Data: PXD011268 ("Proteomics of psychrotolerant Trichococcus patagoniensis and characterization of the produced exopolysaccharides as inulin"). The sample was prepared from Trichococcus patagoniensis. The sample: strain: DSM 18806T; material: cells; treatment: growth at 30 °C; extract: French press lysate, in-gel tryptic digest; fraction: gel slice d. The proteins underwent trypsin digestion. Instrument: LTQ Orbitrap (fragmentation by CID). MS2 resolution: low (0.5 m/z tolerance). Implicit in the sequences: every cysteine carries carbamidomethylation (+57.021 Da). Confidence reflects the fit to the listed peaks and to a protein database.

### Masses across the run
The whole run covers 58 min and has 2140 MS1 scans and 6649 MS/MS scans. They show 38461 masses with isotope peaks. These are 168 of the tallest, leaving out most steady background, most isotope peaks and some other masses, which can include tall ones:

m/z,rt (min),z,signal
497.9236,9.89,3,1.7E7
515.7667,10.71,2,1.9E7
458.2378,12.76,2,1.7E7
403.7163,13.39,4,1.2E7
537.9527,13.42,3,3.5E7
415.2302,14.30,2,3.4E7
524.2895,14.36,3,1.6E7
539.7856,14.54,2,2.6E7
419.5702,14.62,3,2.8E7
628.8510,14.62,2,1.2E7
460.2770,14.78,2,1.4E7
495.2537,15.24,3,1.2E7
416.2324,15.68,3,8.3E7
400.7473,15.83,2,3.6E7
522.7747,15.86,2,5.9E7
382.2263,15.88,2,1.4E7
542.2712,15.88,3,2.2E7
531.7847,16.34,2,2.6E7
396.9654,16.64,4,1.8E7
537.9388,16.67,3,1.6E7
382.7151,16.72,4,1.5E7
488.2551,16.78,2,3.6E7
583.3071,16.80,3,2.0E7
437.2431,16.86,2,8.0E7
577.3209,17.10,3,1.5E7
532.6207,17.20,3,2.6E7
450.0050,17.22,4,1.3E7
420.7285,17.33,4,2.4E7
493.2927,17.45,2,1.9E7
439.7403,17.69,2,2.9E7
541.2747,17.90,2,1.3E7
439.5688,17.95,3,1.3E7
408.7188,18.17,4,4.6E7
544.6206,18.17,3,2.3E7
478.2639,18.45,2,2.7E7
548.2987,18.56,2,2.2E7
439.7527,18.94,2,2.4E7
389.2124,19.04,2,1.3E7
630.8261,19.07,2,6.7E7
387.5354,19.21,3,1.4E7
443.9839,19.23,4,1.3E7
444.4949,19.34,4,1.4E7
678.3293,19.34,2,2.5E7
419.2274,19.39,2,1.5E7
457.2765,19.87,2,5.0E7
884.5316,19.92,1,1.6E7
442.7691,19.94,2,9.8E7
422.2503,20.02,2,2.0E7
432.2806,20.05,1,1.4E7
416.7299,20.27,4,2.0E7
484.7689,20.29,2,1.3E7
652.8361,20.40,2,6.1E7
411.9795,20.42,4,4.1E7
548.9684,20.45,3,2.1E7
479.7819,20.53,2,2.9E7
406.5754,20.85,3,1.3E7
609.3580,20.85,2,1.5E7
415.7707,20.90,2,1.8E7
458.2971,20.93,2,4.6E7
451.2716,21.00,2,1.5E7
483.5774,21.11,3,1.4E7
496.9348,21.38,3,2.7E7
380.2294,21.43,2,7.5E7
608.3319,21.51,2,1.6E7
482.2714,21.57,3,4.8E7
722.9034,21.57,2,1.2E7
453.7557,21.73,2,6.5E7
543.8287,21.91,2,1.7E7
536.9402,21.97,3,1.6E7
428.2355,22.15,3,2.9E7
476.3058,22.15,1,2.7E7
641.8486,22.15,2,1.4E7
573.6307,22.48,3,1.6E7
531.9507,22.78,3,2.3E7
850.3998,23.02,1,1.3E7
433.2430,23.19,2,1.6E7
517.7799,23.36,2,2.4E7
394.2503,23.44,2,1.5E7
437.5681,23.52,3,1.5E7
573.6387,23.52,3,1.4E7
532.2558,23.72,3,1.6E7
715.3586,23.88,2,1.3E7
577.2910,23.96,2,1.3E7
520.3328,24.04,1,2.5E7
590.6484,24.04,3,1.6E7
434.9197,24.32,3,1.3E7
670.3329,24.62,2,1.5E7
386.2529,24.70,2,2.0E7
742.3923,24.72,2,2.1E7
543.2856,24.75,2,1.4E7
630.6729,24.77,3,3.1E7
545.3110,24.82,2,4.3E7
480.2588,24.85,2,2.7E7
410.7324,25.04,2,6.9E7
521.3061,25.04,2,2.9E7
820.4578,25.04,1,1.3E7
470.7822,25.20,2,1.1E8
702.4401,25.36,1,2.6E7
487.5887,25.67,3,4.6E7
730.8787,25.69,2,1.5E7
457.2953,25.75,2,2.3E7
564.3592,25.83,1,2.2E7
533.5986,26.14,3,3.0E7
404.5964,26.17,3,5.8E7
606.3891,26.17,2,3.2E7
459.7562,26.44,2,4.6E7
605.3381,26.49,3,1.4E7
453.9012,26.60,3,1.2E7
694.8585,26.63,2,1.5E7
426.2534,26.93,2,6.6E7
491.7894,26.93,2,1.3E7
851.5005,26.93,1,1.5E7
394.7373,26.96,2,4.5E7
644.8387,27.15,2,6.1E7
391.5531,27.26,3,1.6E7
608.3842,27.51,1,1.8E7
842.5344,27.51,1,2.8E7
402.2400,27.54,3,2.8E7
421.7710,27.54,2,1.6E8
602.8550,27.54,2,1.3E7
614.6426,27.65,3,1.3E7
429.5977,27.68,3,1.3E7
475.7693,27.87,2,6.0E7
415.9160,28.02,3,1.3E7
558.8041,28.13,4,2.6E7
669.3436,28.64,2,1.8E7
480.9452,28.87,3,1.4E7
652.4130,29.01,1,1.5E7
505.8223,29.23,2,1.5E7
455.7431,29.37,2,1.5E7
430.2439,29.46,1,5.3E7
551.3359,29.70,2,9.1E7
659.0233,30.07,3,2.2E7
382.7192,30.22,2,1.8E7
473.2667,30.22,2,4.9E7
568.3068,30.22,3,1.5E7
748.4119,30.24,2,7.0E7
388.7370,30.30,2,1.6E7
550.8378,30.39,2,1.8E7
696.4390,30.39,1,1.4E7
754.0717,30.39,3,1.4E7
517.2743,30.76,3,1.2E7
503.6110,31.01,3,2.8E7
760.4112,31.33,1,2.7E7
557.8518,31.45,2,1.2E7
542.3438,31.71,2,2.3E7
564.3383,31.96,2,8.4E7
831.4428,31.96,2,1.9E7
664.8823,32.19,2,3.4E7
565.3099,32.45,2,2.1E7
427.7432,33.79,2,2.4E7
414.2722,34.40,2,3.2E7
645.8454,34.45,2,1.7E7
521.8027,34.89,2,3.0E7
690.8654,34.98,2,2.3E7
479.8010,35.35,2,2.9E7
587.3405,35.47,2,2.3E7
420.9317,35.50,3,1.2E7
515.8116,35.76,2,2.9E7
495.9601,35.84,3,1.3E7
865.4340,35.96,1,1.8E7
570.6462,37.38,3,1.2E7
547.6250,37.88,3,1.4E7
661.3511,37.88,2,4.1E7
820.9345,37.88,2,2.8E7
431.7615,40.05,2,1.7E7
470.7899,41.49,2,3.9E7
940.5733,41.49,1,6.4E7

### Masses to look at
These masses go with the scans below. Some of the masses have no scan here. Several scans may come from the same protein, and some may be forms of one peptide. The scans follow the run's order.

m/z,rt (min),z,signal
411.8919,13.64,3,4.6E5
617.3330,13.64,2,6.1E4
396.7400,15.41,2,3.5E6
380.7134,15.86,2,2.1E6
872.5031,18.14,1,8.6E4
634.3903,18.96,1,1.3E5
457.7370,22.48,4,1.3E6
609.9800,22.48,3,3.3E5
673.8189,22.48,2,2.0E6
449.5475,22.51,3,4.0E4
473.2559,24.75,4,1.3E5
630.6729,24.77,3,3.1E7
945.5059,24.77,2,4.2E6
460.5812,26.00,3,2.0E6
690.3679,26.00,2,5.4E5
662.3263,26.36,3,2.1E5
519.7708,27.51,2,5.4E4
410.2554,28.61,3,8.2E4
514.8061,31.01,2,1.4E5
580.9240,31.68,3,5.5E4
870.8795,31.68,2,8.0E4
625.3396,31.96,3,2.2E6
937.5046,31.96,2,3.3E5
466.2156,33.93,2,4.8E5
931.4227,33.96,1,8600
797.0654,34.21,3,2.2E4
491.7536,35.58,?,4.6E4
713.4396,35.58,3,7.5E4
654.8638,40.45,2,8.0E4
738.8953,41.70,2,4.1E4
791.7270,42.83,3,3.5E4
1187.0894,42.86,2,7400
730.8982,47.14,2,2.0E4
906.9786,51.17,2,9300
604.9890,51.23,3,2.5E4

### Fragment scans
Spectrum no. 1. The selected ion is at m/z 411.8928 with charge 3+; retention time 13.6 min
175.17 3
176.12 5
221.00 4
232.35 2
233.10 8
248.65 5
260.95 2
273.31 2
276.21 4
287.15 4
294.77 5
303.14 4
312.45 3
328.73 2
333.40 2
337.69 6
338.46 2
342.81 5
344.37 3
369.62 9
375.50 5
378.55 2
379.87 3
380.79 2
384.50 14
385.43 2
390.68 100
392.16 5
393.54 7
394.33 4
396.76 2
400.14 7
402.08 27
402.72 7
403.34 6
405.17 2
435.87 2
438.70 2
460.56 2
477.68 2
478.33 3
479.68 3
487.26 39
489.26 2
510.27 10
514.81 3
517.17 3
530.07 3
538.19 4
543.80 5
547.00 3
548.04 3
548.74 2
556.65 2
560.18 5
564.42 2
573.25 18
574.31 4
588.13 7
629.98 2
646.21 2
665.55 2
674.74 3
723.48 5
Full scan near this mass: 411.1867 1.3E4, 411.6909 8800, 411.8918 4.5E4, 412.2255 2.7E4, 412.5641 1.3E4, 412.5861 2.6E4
Sequence: M[Oxidation]ITNAVAVDKR (high, 99%)
From: PTS system mannose-specific IIB component (C8U37_10885, A0A2T5IL17)
Fragment assignments: y1 175.17, a2 233.10, y2 303.14, y9++ 487.26

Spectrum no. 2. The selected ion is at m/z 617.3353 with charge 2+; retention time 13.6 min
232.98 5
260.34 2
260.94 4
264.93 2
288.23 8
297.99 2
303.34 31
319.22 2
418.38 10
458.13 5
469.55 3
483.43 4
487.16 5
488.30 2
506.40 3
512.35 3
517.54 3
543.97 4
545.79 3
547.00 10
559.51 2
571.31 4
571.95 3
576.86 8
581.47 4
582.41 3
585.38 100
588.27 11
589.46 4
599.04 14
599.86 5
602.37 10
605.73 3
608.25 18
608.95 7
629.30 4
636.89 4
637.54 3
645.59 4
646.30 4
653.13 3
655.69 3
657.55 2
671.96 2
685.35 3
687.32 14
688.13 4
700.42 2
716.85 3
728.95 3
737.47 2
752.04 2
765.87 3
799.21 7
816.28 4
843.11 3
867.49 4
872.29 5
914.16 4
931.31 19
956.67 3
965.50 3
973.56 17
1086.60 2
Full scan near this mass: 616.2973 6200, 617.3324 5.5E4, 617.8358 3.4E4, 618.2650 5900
Sequence: M[Oxidation]ITNAVAVDKR (high, 99%)
From: PTS system mannose-specific IIB component (C8U37_10885, A0A2T5IL17)
Fragment assignments: a2 232.98, b2 260.94, y2 303.34, y3 418.38, b4-H2O 458.13, b5 547.00, y5-NH3 571.31, y5 588.27, y5 iso1 589.46, precursor-H2O++ 608.25, b6-NH3 629.30, b6 646.30, y6 687.32, y6 iso1 688.13, b8 816.28, y8 872.29, b9 931.31, y9 973.56, y10 1086.60

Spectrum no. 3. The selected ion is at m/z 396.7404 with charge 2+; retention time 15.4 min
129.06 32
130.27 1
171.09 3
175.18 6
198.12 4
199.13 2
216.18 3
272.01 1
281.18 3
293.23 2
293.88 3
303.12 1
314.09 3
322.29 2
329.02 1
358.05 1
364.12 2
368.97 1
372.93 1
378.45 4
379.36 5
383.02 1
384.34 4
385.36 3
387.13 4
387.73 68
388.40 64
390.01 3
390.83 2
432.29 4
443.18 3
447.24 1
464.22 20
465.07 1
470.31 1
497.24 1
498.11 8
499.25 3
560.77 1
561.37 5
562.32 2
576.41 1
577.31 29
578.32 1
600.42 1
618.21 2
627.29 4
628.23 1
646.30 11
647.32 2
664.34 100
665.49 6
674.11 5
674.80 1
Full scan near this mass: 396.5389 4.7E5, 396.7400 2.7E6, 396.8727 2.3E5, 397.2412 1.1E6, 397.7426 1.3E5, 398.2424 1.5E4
Sequence: KSIAAFR (medium, 80%)
From: Large ribosomal subunit protein uL5 (rplE, A0A2T5IP92), if the peptide is right
Fragment assignments: y1 175.18, b2-H2O 198.12, b2 216.18, y2 322.29, precursor-H2O++ 387.73, y4 464.22, y4 iso1 465.07, y5 577.31, y5 iso1 578.32, y6-H2O 646.30, y6 664.34, y6 iso1 665.49

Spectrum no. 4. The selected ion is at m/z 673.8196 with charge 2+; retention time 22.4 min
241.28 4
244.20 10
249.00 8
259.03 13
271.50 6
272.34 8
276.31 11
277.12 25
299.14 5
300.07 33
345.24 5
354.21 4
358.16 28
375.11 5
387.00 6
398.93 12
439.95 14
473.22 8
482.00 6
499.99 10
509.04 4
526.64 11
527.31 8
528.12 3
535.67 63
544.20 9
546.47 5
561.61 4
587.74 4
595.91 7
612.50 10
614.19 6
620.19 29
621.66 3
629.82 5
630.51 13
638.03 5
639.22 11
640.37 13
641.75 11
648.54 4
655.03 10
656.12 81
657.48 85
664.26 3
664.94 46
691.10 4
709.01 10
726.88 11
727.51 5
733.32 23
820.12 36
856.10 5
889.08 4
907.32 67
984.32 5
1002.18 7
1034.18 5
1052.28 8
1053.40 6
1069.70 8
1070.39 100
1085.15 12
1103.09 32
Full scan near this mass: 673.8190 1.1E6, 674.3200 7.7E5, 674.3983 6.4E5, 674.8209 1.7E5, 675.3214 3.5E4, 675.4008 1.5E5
Sequence: FEYSSIM[Oxidation]QTPK (high, 99%)
From: Large ribosomal subunit protein uL5 (rplE, A0A2T5IP92)
Fragment assignments: y2 244.20, a2 249.00, b2-H2O 259.03, b2 277.12, y3 345.24, y6-H2O++ 358.16, b3 439.95, y4 473.22, b4-H2O 509.04, y9++ 535.67, b5 614.19, y5 620.19, precursor-H2O++ 664.94, y6 733.32, y7 820.12, b7-H2O 856.10, y8 907.32, b8-H2O 984.32, b8 1002.18, y9 1070.39

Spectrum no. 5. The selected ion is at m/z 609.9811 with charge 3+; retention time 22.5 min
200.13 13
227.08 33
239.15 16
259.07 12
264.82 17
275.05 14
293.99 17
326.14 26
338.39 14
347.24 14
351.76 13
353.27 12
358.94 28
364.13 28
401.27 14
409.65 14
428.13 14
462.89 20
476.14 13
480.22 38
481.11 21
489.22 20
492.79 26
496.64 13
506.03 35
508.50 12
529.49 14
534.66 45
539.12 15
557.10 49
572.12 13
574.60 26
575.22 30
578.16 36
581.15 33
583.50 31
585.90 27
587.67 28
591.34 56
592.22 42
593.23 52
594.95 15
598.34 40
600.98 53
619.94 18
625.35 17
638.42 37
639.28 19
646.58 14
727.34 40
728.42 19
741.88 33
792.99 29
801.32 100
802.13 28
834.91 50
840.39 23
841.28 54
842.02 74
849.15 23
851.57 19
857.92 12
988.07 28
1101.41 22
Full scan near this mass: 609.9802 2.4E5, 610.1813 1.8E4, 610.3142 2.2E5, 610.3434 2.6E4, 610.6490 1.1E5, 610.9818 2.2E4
Sequence: ILTDREEMIHTNIDK (high, 99%)
From: ATP synthase subunit b (atpF, A0A2T5IN75)
Fragment assignments: b2 227.08, y6++ 364.13, y4 489.22, y13+++ 534.66, b10++ 619.94, y6 727.34, y13++ 801.32, y7 840.39, b14++ 841.28, y14++ 857.92, b9 1101.41

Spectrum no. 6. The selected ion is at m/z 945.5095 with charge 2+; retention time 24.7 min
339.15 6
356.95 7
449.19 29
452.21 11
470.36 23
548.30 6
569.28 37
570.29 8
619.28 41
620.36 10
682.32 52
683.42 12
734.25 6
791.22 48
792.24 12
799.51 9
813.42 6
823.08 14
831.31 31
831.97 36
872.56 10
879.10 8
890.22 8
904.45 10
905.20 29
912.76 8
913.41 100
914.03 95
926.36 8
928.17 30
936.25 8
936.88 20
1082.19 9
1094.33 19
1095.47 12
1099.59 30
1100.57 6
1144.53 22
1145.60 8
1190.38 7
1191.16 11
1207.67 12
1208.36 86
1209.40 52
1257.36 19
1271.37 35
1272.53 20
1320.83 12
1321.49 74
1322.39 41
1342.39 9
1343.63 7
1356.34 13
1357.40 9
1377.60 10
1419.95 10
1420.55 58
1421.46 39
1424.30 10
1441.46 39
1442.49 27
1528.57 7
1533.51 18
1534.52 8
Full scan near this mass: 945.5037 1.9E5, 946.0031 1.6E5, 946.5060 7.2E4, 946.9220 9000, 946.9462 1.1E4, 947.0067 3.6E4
Sequence: IDKIVINM[Oxidation]GVGDAVSNTK (high, 99%)
From: Large ribosomal subunit protein uL5 (rplE, A0A2T5IP92)
Fragment assignments: b3-H2O 339.15, b3 356.95, y4 449.19, b4-H2O 452.21, b4 470.36, y5 548.30, b5 569.28, b5 iso1 570.29, y6 619.28, y6 iso1 620.36, b6 682.32, b6 iso1 683.42, y7 734.25, y8 791.22, y8 iso1 792.24, y16++ 831.31, y9 890.22, b8-NH3 926.36, precursor-H2O++ 936.25, y11 1094.33, y11 iso1 1095.47, b10 1099.59, b10 iso1 1100.57, y12-H2O 1190.38, y12 1208.36, y12 iso1 1209.40, b12 1271.37, b12 iso1 1272.53, y13 1321.49, y13 iso1 1322.39, b13 1342.39, y14 1420.55, y14 iso1 1421.46, b14 1441.46, b14 iso1 1442.49, b15 1528.57, y15 1533.51, y15 iso1 1534.52

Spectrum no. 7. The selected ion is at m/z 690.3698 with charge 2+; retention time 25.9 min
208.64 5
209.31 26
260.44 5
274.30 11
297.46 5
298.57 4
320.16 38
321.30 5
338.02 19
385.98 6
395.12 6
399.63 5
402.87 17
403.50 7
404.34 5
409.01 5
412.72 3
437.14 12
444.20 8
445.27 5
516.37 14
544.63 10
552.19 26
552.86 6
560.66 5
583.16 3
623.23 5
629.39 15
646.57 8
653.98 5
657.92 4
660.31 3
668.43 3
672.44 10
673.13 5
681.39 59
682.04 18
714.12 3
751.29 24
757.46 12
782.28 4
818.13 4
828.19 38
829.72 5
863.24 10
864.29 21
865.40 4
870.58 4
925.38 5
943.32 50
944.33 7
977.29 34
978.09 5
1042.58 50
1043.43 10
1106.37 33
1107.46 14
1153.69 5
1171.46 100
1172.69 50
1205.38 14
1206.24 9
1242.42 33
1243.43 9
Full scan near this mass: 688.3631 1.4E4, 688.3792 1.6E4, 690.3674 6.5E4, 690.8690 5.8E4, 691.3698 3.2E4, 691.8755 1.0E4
Sequence: HAEVDAQLIEVR (high, 99%)
From: ATP synthase subunit b (atpF, A0A2T5IN75)
Fragment assignments: y2 274.30, b3-H2O 320.16, b3 338.02, y3-NH3 385.98, y3 402.87, a4 409.01, b4 437.14, y4 516.37, b5 552.19, b6 623.23, y5 629.39, precursor-H2O++ 681.39, b7 751.29, y6 757.46, y7 828.19, b8 864.29, b8 iso1 865.40, y8-H2O 925.38, y8 943.32, y8 iso1 944.33, b9 977.29, b9 iso1 978.09, y9 1042.58, y9 iso1 1043.43, b10 1106.37, b10 iso1 1107.46, y10 1171.46, b11 1205.38, b11 iso1 1206.24, y11 1242.42, y11 iso1 1243.43

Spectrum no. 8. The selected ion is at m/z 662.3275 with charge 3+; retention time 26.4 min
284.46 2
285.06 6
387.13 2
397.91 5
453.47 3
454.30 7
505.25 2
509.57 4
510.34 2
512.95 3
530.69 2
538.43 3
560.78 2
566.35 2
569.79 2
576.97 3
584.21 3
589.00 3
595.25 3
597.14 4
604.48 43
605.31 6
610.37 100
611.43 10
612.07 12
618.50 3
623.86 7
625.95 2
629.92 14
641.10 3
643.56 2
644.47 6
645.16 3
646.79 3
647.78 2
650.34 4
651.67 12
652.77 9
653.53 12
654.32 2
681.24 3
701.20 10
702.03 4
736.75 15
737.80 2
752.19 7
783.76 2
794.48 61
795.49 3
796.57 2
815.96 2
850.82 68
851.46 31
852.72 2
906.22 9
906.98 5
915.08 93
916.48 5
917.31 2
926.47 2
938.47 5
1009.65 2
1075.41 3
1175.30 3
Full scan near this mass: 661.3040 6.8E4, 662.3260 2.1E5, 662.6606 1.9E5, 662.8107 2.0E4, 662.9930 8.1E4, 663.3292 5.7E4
Sequence: GVQIDAVNIGSM[Oxidation]SYSDGKK (high, 99%)
From: PTS system mannose-specific IIB component (C8U37_10885, A0A2T5IL17)
Fragment assignments: b3 285.06, y10++ 538.43, b6 584.21, y17-H2O+++ 604.48, y17+++ 610.37, y12++ 651.67, y13++ 701.20, y14++ 736.75, y15++ 794.48, y16++ 850.82, y17-H2O++ 906.22, y17++ 915.08, y10 1075.41

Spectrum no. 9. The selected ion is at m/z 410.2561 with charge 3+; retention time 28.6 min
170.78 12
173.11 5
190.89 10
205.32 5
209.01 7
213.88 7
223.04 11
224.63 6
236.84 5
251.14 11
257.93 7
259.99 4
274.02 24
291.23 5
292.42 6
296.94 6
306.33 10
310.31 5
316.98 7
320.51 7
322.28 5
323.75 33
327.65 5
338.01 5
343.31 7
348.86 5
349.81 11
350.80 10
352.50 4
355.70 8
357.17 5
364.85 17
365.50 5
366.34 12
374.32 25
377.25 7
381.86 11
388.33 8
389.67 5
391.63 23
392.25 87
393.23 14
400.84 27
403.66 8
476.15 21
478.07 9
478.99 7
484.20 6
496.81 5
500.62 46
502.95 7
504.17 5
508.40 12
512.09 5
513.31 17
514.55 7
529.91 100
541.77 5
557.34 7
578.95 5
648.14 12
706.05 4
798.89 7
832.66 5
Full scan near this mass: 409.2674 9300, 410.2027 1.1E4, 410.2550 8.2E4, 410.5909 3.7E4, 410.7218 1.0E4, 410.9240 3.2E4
Sequence: no confident match

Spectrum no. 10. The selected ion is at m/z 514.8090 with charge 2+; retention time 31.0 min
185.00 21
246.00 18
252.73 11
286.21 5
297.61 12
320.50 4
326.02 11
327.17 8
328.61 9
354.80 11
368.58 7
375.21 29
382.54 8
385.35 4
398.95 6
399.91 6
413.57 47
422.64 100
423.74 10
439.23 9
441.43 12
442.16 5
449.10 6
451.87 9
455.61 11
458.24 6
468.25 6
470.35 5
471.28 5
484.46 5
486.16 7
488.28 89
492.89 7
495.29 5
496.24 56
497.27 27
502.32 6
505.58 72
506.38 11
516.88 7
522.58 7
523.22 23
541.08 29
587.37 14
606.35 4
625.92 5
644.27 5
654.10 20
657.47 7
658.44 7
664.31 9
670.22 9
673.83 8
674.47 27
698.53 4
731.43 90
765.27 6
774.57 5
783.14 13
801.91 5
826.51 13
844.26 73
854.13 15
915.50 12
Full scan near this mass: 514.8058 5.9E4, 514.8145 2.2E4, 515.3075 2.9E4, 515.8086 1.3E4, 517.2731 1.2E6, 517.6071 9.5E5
Sequence: LAIGSVIEAR (high, 99%)
From: Translation initiation factor IF-2 (infB, A0A2T5IKA0)
Fragment assignments: b2 185.00, y2 246.00, y3 375.21, y8++ 422.64, b5 442.16, y9++ 458.24, y4 488.28, precursor-H2O++ 505.58, b6-H2O 523.22, b6 541.08, y5 587.37, b7 654.10, y6 674.47, y7 731.43, b8-H2O 765.27, b8 783.14, y8 844.26, y9 915.50

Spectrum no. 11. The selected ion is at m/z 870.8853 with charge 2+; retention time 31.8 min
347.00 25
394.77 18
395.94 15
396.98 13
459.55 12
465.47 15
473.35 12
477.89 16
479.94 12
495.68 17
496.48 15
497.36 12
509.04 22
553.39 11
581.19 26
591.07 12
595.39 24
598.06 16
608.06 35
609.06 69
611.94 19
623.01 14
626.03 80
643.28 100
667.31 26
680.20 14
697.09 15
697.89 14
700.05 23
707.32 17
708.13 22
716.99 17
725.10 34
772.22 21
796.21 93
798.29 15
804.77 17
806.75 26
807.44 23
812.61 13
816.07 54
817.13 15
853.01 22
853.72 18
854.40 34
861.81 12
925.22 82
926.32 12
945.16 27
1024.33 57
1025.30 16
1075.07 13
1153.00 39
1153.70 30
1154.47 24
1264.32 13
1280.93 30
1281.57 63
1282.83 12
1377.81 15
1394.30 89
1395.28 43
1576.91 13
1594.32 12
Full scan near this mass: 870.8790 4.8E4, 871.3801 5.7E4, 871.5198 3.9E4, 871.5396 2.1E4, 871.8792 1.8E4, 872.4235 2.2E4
Sequence: WCIQEVEENNYEK (high, 99%)
From: Mini-ribonuclease 3 (mrnC, A0A2T5IJH7)
Fragment assignments: b2 347.00, y4 553.39, y5 667.31, b5-NH3 700.05, b5 716.99, y6 796.21, b6-H2O 798.29, b6 816.07, b6 iso1 817.13, precursor-H2O++ 861.81, y7 925.22, y7 iso1 926.32, b7 945.16, y8 1024.33, y8 iso1 1025.30, y10-NH3 1264.32, y10 1281.57, y11 1394.30, y11 iso1 1395.28

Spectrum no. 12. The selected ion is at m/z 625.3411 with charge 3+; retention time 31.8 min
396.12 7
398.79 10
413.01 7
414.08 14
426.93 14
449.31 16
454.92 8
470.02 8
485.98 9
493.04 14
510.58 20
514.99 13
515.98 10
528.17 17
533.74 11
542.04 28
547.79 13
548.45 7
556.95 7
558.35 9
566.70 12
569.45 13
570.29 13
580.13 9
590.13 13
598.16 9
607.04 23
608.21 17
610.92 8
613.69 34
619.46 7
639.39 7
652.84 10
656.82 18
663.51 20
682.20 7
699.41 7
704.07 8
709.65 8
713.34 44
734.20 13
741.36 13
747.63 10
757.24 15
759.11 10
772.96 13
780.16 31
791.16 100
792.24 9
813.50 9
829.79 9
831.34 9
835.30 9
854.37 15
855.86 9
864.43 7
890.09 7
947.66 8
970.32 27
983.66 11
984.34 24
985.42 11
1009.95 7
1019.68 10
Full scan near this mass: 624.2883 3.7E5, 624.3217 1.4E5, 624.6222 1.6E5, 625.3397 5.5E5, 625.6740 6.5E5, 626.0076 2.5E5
Relative to scan 6, this peptide measures about 16.00 Da lighter. The peaks in common include scan 6's b5, b6, y4, y7 and y8.
Sequence: IDKIVINMGVGDAVSNTK (high, 99%)
From: Large ribosomal subunit protein uL5 (rplE, A0A2T5IP92)
Fragment assignments: y8++ 396.12, b7++ 398.79, y4 449.31, b9++ 493.04, b5 569.45, b6 682.20, b14++ 713.34, y7 734.20, y8 791.16, y8 iso1 792.24, b17++ 864.43

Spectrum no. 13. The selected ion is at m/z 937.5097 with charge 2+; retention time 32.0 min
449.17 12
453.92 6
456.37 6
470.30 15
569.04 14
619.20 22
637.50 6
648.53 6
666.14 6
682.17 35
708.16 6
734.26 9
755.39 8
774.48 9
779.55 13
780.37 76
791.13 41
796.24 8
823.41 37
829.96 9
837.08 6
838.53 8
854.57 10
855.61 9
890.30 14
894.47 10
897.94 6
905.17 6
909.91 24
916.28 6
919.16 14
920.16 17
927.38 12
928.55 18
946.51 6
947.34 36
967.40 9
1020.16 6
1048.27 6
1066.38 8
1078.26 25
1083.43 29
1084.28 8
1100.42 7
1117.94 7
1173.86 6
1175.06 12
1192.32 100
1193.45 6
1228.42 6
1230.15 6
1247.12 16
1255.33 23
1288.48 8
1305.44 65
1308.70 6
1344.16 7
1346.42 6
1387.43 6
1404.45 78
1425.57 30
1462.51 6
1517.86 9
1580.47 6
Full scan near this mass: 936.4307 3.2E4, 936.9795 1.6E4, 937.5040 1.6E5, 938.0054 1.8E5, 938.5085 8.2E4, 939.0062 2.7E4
Same neutral mass as scan 12, in a different charge state and at about the same time. The peaks in common include scan 12's b5, b6, y4, y7 and y8.
Sequence: IDKIVINMGVGDAVSNTK (high, 99%)
From: Large ribosomal subunit protein uL5 (rplE, A0A2T5IP92)
Fragment assignments: y4 449.17, b4 470.30, b5 569.04, y6 619.20, b6 682.17, y7 734.26, y8 791.13, b7 796.24, y16++ 823.41, y9 890.30, b8 927.38, precursor-H2O++ 928.55, y10 947.34, b9-NH3 967.40, b10-NH3 1066.38, y11 1078.26, b10 1083.43, b10 iso1 1084.28, y12 1192.32, y12 iso1 1193.45, b12 1255.33, y13-NH3 1288.48, y13 1305.44, b13-H2O 1308.70, y14-NH3 1387.43, y14 1404.45, b14 1425.57

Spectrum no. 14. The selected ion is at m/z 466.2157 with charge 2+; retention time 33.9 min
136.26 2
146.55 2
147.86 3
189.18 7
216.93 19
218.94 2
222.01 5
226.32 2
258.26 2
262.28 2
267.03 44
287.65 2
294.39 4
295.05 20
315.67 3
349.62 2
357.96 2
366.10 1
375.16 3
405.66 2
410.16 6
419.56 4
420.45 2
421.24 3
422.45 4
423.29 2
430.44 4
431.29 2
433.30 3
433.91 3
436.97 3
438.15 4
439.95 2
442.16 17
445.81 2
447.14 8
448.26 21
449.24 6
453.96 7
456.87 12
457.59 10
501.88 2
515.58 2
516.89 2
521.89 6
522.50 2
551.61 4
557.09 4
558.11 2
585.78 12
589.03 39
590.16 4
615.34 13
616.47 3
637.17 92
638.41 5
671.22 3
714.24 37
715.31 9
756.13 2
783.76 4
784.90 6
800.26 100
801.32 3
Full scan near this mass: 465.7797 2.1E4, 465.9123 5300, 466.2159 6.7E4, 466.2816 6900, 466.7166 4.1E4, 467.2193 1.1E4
Sequence: MYDFLDK (high, 99%)
From: Large ribosomal subunit protein uL5 (rplE, A0A2T5IP92)
Fragment assignments: a2 267.03, b2 295.05, y3 375.16, b3 410.16, precursor-H2O++ 456.87, b4 557.09, b4 iso1 558.11, y5 637.17, y6 800.26, y6 iso1 801.32

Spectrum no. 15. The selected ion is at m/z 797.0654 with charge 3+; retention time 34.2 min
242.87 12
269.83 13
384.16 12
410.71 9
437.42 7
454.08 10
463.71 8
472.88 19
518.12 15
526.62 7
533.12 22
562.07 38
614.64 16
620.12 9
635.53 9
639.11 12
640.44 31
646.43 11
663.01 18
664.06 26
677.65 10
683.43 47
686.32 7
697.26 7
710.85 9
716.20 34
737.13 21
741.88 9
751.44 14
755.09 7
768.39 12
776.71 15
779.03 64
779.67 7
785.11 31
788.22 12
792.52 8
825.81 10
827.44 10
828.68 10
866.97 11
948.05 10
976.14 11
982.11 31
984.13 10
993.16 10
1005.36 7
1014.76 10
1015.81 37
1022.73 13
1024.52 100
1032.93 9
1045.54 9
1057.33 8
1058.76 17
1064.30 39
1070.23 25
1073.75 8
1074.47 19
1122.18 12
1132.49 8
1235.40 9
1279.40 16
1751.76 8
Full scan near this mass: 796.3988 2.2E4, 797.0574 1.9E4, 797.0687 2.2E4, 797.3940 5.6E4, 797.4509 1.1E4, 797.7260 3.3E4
Sequence: EIVPSLM[Oxidation]EKFEYSSIM[Oxidation]QTPK (high, 99%)
From: Large ribosomal subunit protein uL5 (rplE, A0A2T5IP92)
Fragment assignments: y7++ 410.71, y5 620.12, y17+++ 683.43, b12++ 741.88, b7-H2O 768.39, b13++ 785.11, y14-H2O++ 866.97, y16++ 976.14, y17++ 1024.52, b18++ 1073.75, y18++ 1074.47, b19++ 1122.18, b15-H2O 1751.76

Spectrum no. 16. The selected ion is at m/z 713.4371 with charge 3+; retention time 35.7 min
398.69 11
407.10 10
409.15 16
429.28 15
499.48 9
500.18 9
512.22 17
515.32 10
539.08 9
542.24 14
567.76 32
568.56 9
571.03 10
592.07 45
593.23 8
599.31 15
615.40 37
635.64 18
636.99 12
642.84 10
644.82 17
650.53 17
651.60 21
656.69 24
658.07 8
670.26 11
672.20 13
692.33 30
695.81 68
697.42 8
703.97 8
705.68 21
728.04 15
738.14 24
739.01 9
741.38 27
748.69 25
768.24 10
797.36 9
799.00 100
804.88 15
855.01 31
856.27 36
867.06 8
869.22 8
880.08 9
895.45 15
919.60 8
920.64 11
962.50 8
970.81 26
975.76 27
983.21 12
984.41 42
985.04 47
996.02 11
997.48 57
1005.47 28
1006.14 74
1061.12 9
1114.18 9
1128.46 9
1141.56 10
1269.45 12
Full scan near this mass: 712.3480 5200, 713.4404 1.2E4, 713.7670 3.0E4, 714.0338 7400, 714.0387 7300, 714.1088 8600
Sequence: AVEELTLISGQKPVITLAKK (high, 99%)
From: Large ribosomal subunit protein uL5 (rplE, A0A2T5IP92)
Fragment assignments: b4 429.28, y9++ or y14+++ 499.48, b5 542.24, y11++ 592.07, y12++ or b12++ 635.64, y13++ 692.33, y14++ 748.69, y15++ 799.00, y18++ 985.04, y9 997.48, b11 1141.56

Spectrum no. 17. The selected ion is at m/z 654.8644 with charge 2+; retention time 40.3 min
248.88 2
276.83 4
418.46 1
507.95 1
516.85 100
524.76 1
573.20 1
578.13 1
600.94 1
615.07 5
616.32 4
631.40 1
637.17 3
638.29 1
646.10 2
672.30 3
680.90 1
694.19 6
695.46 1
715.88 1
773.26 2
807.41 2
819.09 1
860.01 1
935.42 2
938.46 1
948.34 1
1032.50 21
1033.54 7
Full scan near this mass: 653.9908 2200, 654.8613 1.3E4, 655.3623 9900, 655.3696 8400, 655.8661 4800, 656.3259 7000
Sequence: YLPQIGFETLK (high, 99%)
From: General stress protein 13 (C8U37_112117, A0A2T5IJ48)
Fragment assignments: b2 276.83, y9++ 516.85, b5 615.07, y5 637.17, y5 iso1 638.29, b6 672.30, y6 694.19, y7 807.41, y9 1032.50, y9 iso1 1033.54

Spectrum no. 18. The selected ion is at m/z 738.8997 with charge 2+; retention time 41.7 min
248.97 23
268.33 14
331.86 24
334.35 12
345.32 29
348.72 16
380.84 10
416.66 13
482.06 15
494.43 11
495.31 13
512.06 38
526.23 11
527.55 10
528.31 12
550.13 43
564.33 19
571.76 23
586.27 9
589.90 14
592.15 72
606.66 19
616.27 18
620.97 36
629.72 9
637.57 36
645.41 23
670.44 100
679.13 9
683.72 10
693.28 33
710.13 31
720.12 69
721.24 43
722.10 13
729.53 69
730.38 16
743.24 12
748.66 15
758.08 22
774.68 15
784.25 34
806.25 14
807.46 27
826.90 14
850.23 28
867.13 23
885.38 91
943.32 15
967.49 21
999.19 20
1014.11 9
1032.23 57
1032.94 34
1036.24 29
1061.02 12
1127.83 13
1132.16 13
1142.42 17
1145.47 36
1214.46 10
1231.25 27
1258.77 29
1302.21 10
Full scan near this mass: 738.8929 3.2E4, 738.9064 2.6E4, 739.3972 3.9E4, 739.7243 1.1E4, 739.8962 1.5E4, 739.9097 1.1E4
Sequence: AM[Oxidation]LLFTNPIDVAR (high, 99%)
From: PTS system mannose-specific IIB component (C8U37_10885, A0A2T5IL17)
Fragment assignments: b3 331.86, y3 345.32, a5 or y10-H2O++ 564.33, b5 592.15, y11++ 629.72, y6 670.44, b6 693.28, precursor-H2O++ 729.53, y7 784.25, b7 807.46, y8 885.38, y9 1032.23, y10 1145.47, b11-NH3 1214.46, y11 1258.77

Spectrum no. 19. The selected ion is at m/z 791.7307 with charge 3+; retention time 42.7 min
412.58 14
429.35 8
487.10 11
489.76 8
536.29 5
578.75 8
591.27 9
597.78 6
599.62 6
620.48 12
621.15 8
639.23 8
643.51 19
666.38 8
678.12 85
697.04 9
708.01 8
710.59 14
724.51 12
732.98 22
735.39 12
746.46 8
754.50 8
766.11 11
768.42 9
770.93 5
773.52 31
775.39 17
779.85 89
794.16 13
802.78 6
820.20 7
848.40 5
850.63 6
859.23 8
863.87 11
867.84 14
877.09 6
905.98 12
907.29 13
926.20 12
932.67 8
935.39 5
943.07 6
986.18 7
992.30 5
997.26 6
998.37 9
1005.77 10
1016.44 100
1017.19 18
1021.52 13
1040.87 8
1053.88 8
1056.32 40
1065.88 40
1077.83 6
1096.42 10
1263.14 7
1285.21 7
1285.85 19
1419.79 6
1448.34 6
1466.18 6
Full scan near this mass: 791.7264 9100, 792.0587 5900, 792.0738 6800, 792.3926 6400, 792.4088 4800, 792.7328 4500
Sequence: EIVPSLMEKFEYSSIM[Oxidation]QTPK (fairly high, 90%)
From: Large ribosomal subunit protein uL5 (rplE, A0A2T5IP92)
Fragment assignments: y10-H2O++ 591.27, b6-H2O 621.15, b6 639.23, y17+++ 678.12, b13-H2O++ 768.42, y7 820.20, y14++ 867.84, y8 907.29, y17++ 1016.44, b18-H2O++ 1056.32, y18++ or b18++ 1065.88

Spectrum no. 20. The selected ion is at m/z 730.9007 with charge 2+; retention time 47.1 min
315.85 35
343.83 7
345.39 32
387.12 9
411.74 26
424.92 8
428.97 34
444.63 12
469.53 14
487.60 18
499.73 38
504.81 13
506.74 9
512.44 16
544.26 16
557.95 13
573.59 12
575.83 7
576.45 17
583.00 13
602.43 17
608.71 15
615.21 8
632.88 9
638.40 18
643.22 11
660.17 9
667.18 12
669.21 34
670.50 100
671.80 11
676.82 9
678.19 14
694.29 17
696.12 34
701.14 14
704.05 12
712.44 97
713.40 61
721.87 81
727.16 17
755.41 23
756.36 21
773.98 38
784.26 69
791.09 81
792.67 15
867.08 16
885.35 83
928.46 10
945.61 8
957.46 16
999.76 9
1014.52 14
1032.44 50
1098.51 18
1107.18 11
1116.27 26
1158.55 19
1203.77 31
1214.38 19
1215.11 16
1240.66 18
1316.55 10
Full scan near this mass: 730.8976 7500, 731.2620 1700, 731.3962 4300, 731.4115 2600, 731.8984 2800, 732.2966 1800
Against scan 18, the neutral mass is about 16.00 Da lighter. Shared peaks include that scan's y6, y7, y8 and y9. Moved by the same mass: that scan's b3 to 315.85, b7 to 791.09.
Sequence: AMLLFTNPIDVAR (high, 99%)
From: PTS system mannose-specific IIB component (C8U37_10885, A0A2T5IL17)
Fragment assignments: b3 315.85, b4 428.97, y6 670.50, precursor-H2O++ 721.87, y7 784.26, b7 791.09, y8 885.35, y9 1032.44, b10-H2O 1098.51, b10 1116.27

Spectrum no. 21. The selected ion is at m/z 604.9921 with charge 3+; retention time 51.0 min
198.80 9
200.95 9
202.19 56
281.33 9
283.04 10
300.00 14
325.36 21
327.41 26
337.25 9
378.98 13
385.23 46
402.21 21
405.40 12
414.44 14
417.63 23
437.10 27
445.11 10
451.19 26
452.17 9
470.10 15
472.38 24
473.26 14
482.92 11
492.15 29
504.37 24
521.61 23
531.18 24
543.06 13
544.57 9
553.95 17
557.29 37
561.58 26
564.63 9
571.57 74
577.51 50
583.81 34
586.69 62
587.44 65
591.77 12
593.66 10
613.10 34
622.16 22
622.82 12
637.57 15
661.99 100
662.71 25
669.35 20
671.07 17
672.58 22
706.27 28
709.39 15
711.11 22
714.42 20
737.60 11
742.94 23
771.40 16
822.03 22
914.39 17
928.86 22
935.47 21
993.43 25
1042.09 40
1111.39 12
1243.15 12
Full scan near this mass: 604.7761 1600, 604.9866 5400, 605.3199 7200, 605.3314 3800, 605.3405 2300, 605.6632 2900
Sequence: M[Oxidation]YDFLDKLVTVSLPR (fairly high, 90%)
From: Large ribosomal subunit protein uL5 (rplE, A0A2T5IP92)
Fragment assignments: a2 283.04, y3 385.23, y11+++ 414.44, y4 472.38, y10++ 564.63, b9++ or y5 571.57, b10-H2O++ 613.10, b10++ 622.16, y6 672.58, y7 or b13++ 771.40

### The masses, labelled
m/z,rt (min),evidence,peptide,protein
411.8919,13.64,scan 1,M[Oxidation]ITNAVAVDKR,PTS system mannose-specific IIB component (A0A2T5IL17)
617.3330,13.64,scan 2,M[Oxidation]ITNAVAVDKR,PTS system mannose-specific IIB component (A0A2T5IL17)
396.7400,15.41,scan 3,KSIAAFR (uncertain),"rplE, if the peptide is right"
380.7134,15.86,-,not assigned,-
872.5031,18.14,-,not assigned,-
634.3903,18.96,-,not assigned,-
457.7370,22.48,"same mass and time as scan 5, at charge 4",ILTDREEMIHTNIDK,atpF
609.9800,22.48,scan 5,ILTDREEMIHTNIDK,atpF
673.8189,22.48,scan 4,FEYSSIM[Oxidation]QTPK,rplE
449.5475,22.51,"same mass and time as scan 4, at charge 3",FEYSSIM[Oxidation]QTPK,rplE
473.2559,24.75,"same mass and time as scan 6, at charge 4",IDKIVINM[Oxidation]GVGDAVSNTK,rplE
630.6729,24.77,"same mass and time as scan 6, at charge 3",IDKIVINM[Oxidation]GVGDAVSNTK,rplE
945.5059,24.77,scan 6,IDKIVINM[Oxidation]GVGDAVSNTK,rplE
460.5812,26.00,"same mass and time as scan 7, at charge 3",HAEVDAQLIEVR,atpF
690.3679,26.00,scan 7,HAEVDAQLIEVR,atpF
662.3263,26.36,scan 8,GVQIDAVNIGSM[Oxidation]SYSDGKK,PTS system mannose-specific IIB component (A0A2T5IL17)
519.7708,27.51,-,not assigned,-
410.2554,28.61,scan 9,not assigned,-
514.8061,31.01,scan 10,LAIGSVIEAR,infB
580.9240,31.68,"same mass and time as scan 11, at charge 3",WCIQEVEENNYEK,mrnC
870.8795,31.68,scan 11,WCIQEVEENNYEK,mrnC
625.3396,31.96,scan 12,IDKIVINMGVGDAVSNTK,rplE
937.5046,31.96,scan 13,IDKIVINMGVGDAVSNTK,rplE
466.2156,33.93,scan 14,MYDFLDK,rplE
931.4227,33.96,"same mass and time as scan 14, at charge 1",MYDFLDK,rplE
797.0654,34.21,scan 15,EIVPSLM[Oxidation]EKFEYSSIM[Oxidation]QTPK,rplE
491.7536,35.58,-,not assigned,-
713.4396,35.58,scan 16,AVEELTLISGQKPVITLAKK,rplE
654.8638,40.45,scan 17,YLPQIGFETLK,General stress protein 13 (A0A2T5IJ48)
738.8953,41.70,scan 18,AM[Oxidation]LLFTNPIDVAR,PTS system mannose-specific IIB component (A0A2T5IL17)
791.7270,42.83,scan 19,EIVPSLMEKFEYSSIM[Oxidation]QTPK,rplE
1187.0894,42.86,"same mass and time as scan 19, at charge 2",EIVPSLMEKFEYSSIM[Oxidation]QTPK,rplE
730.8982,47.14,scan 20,AMLLFTNPIDVAR,PTS system mannose-specific IIB component (A0A2T5IL17)
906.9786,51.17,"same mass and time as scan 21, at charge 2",M[Oxidation]YDFLDKLVTVSLPR,rplE
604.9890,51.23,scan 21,M[Oxidation]YDFLDKLVTVSLPR,rplE

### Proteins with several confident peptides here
- Scans 1, 2, 8, 18 and 20: 3 peptides of PTS system mannose-specific IIB component (C8U37_10885, A0A2T5IL17). These scans cover residues 81-93 and 98-127 of its 165 residues.
- Scans 4, 6, 12, 13, 14, 15, 16, 19 and 21: 6 peptides of Large ribosomal subunit protein uL5 (rplE, A0A2T5IP92). These scans cover residues 11-48, 53-72 and 96-110 of its 179 residues. Scan 3 may belong here too.
- Scans 5 and 7: 2 peptides of ATP synthase subunit b (atpF, A0A2T5IN75). These scans cover residues 41-55 and 67-78 of its 167 residues.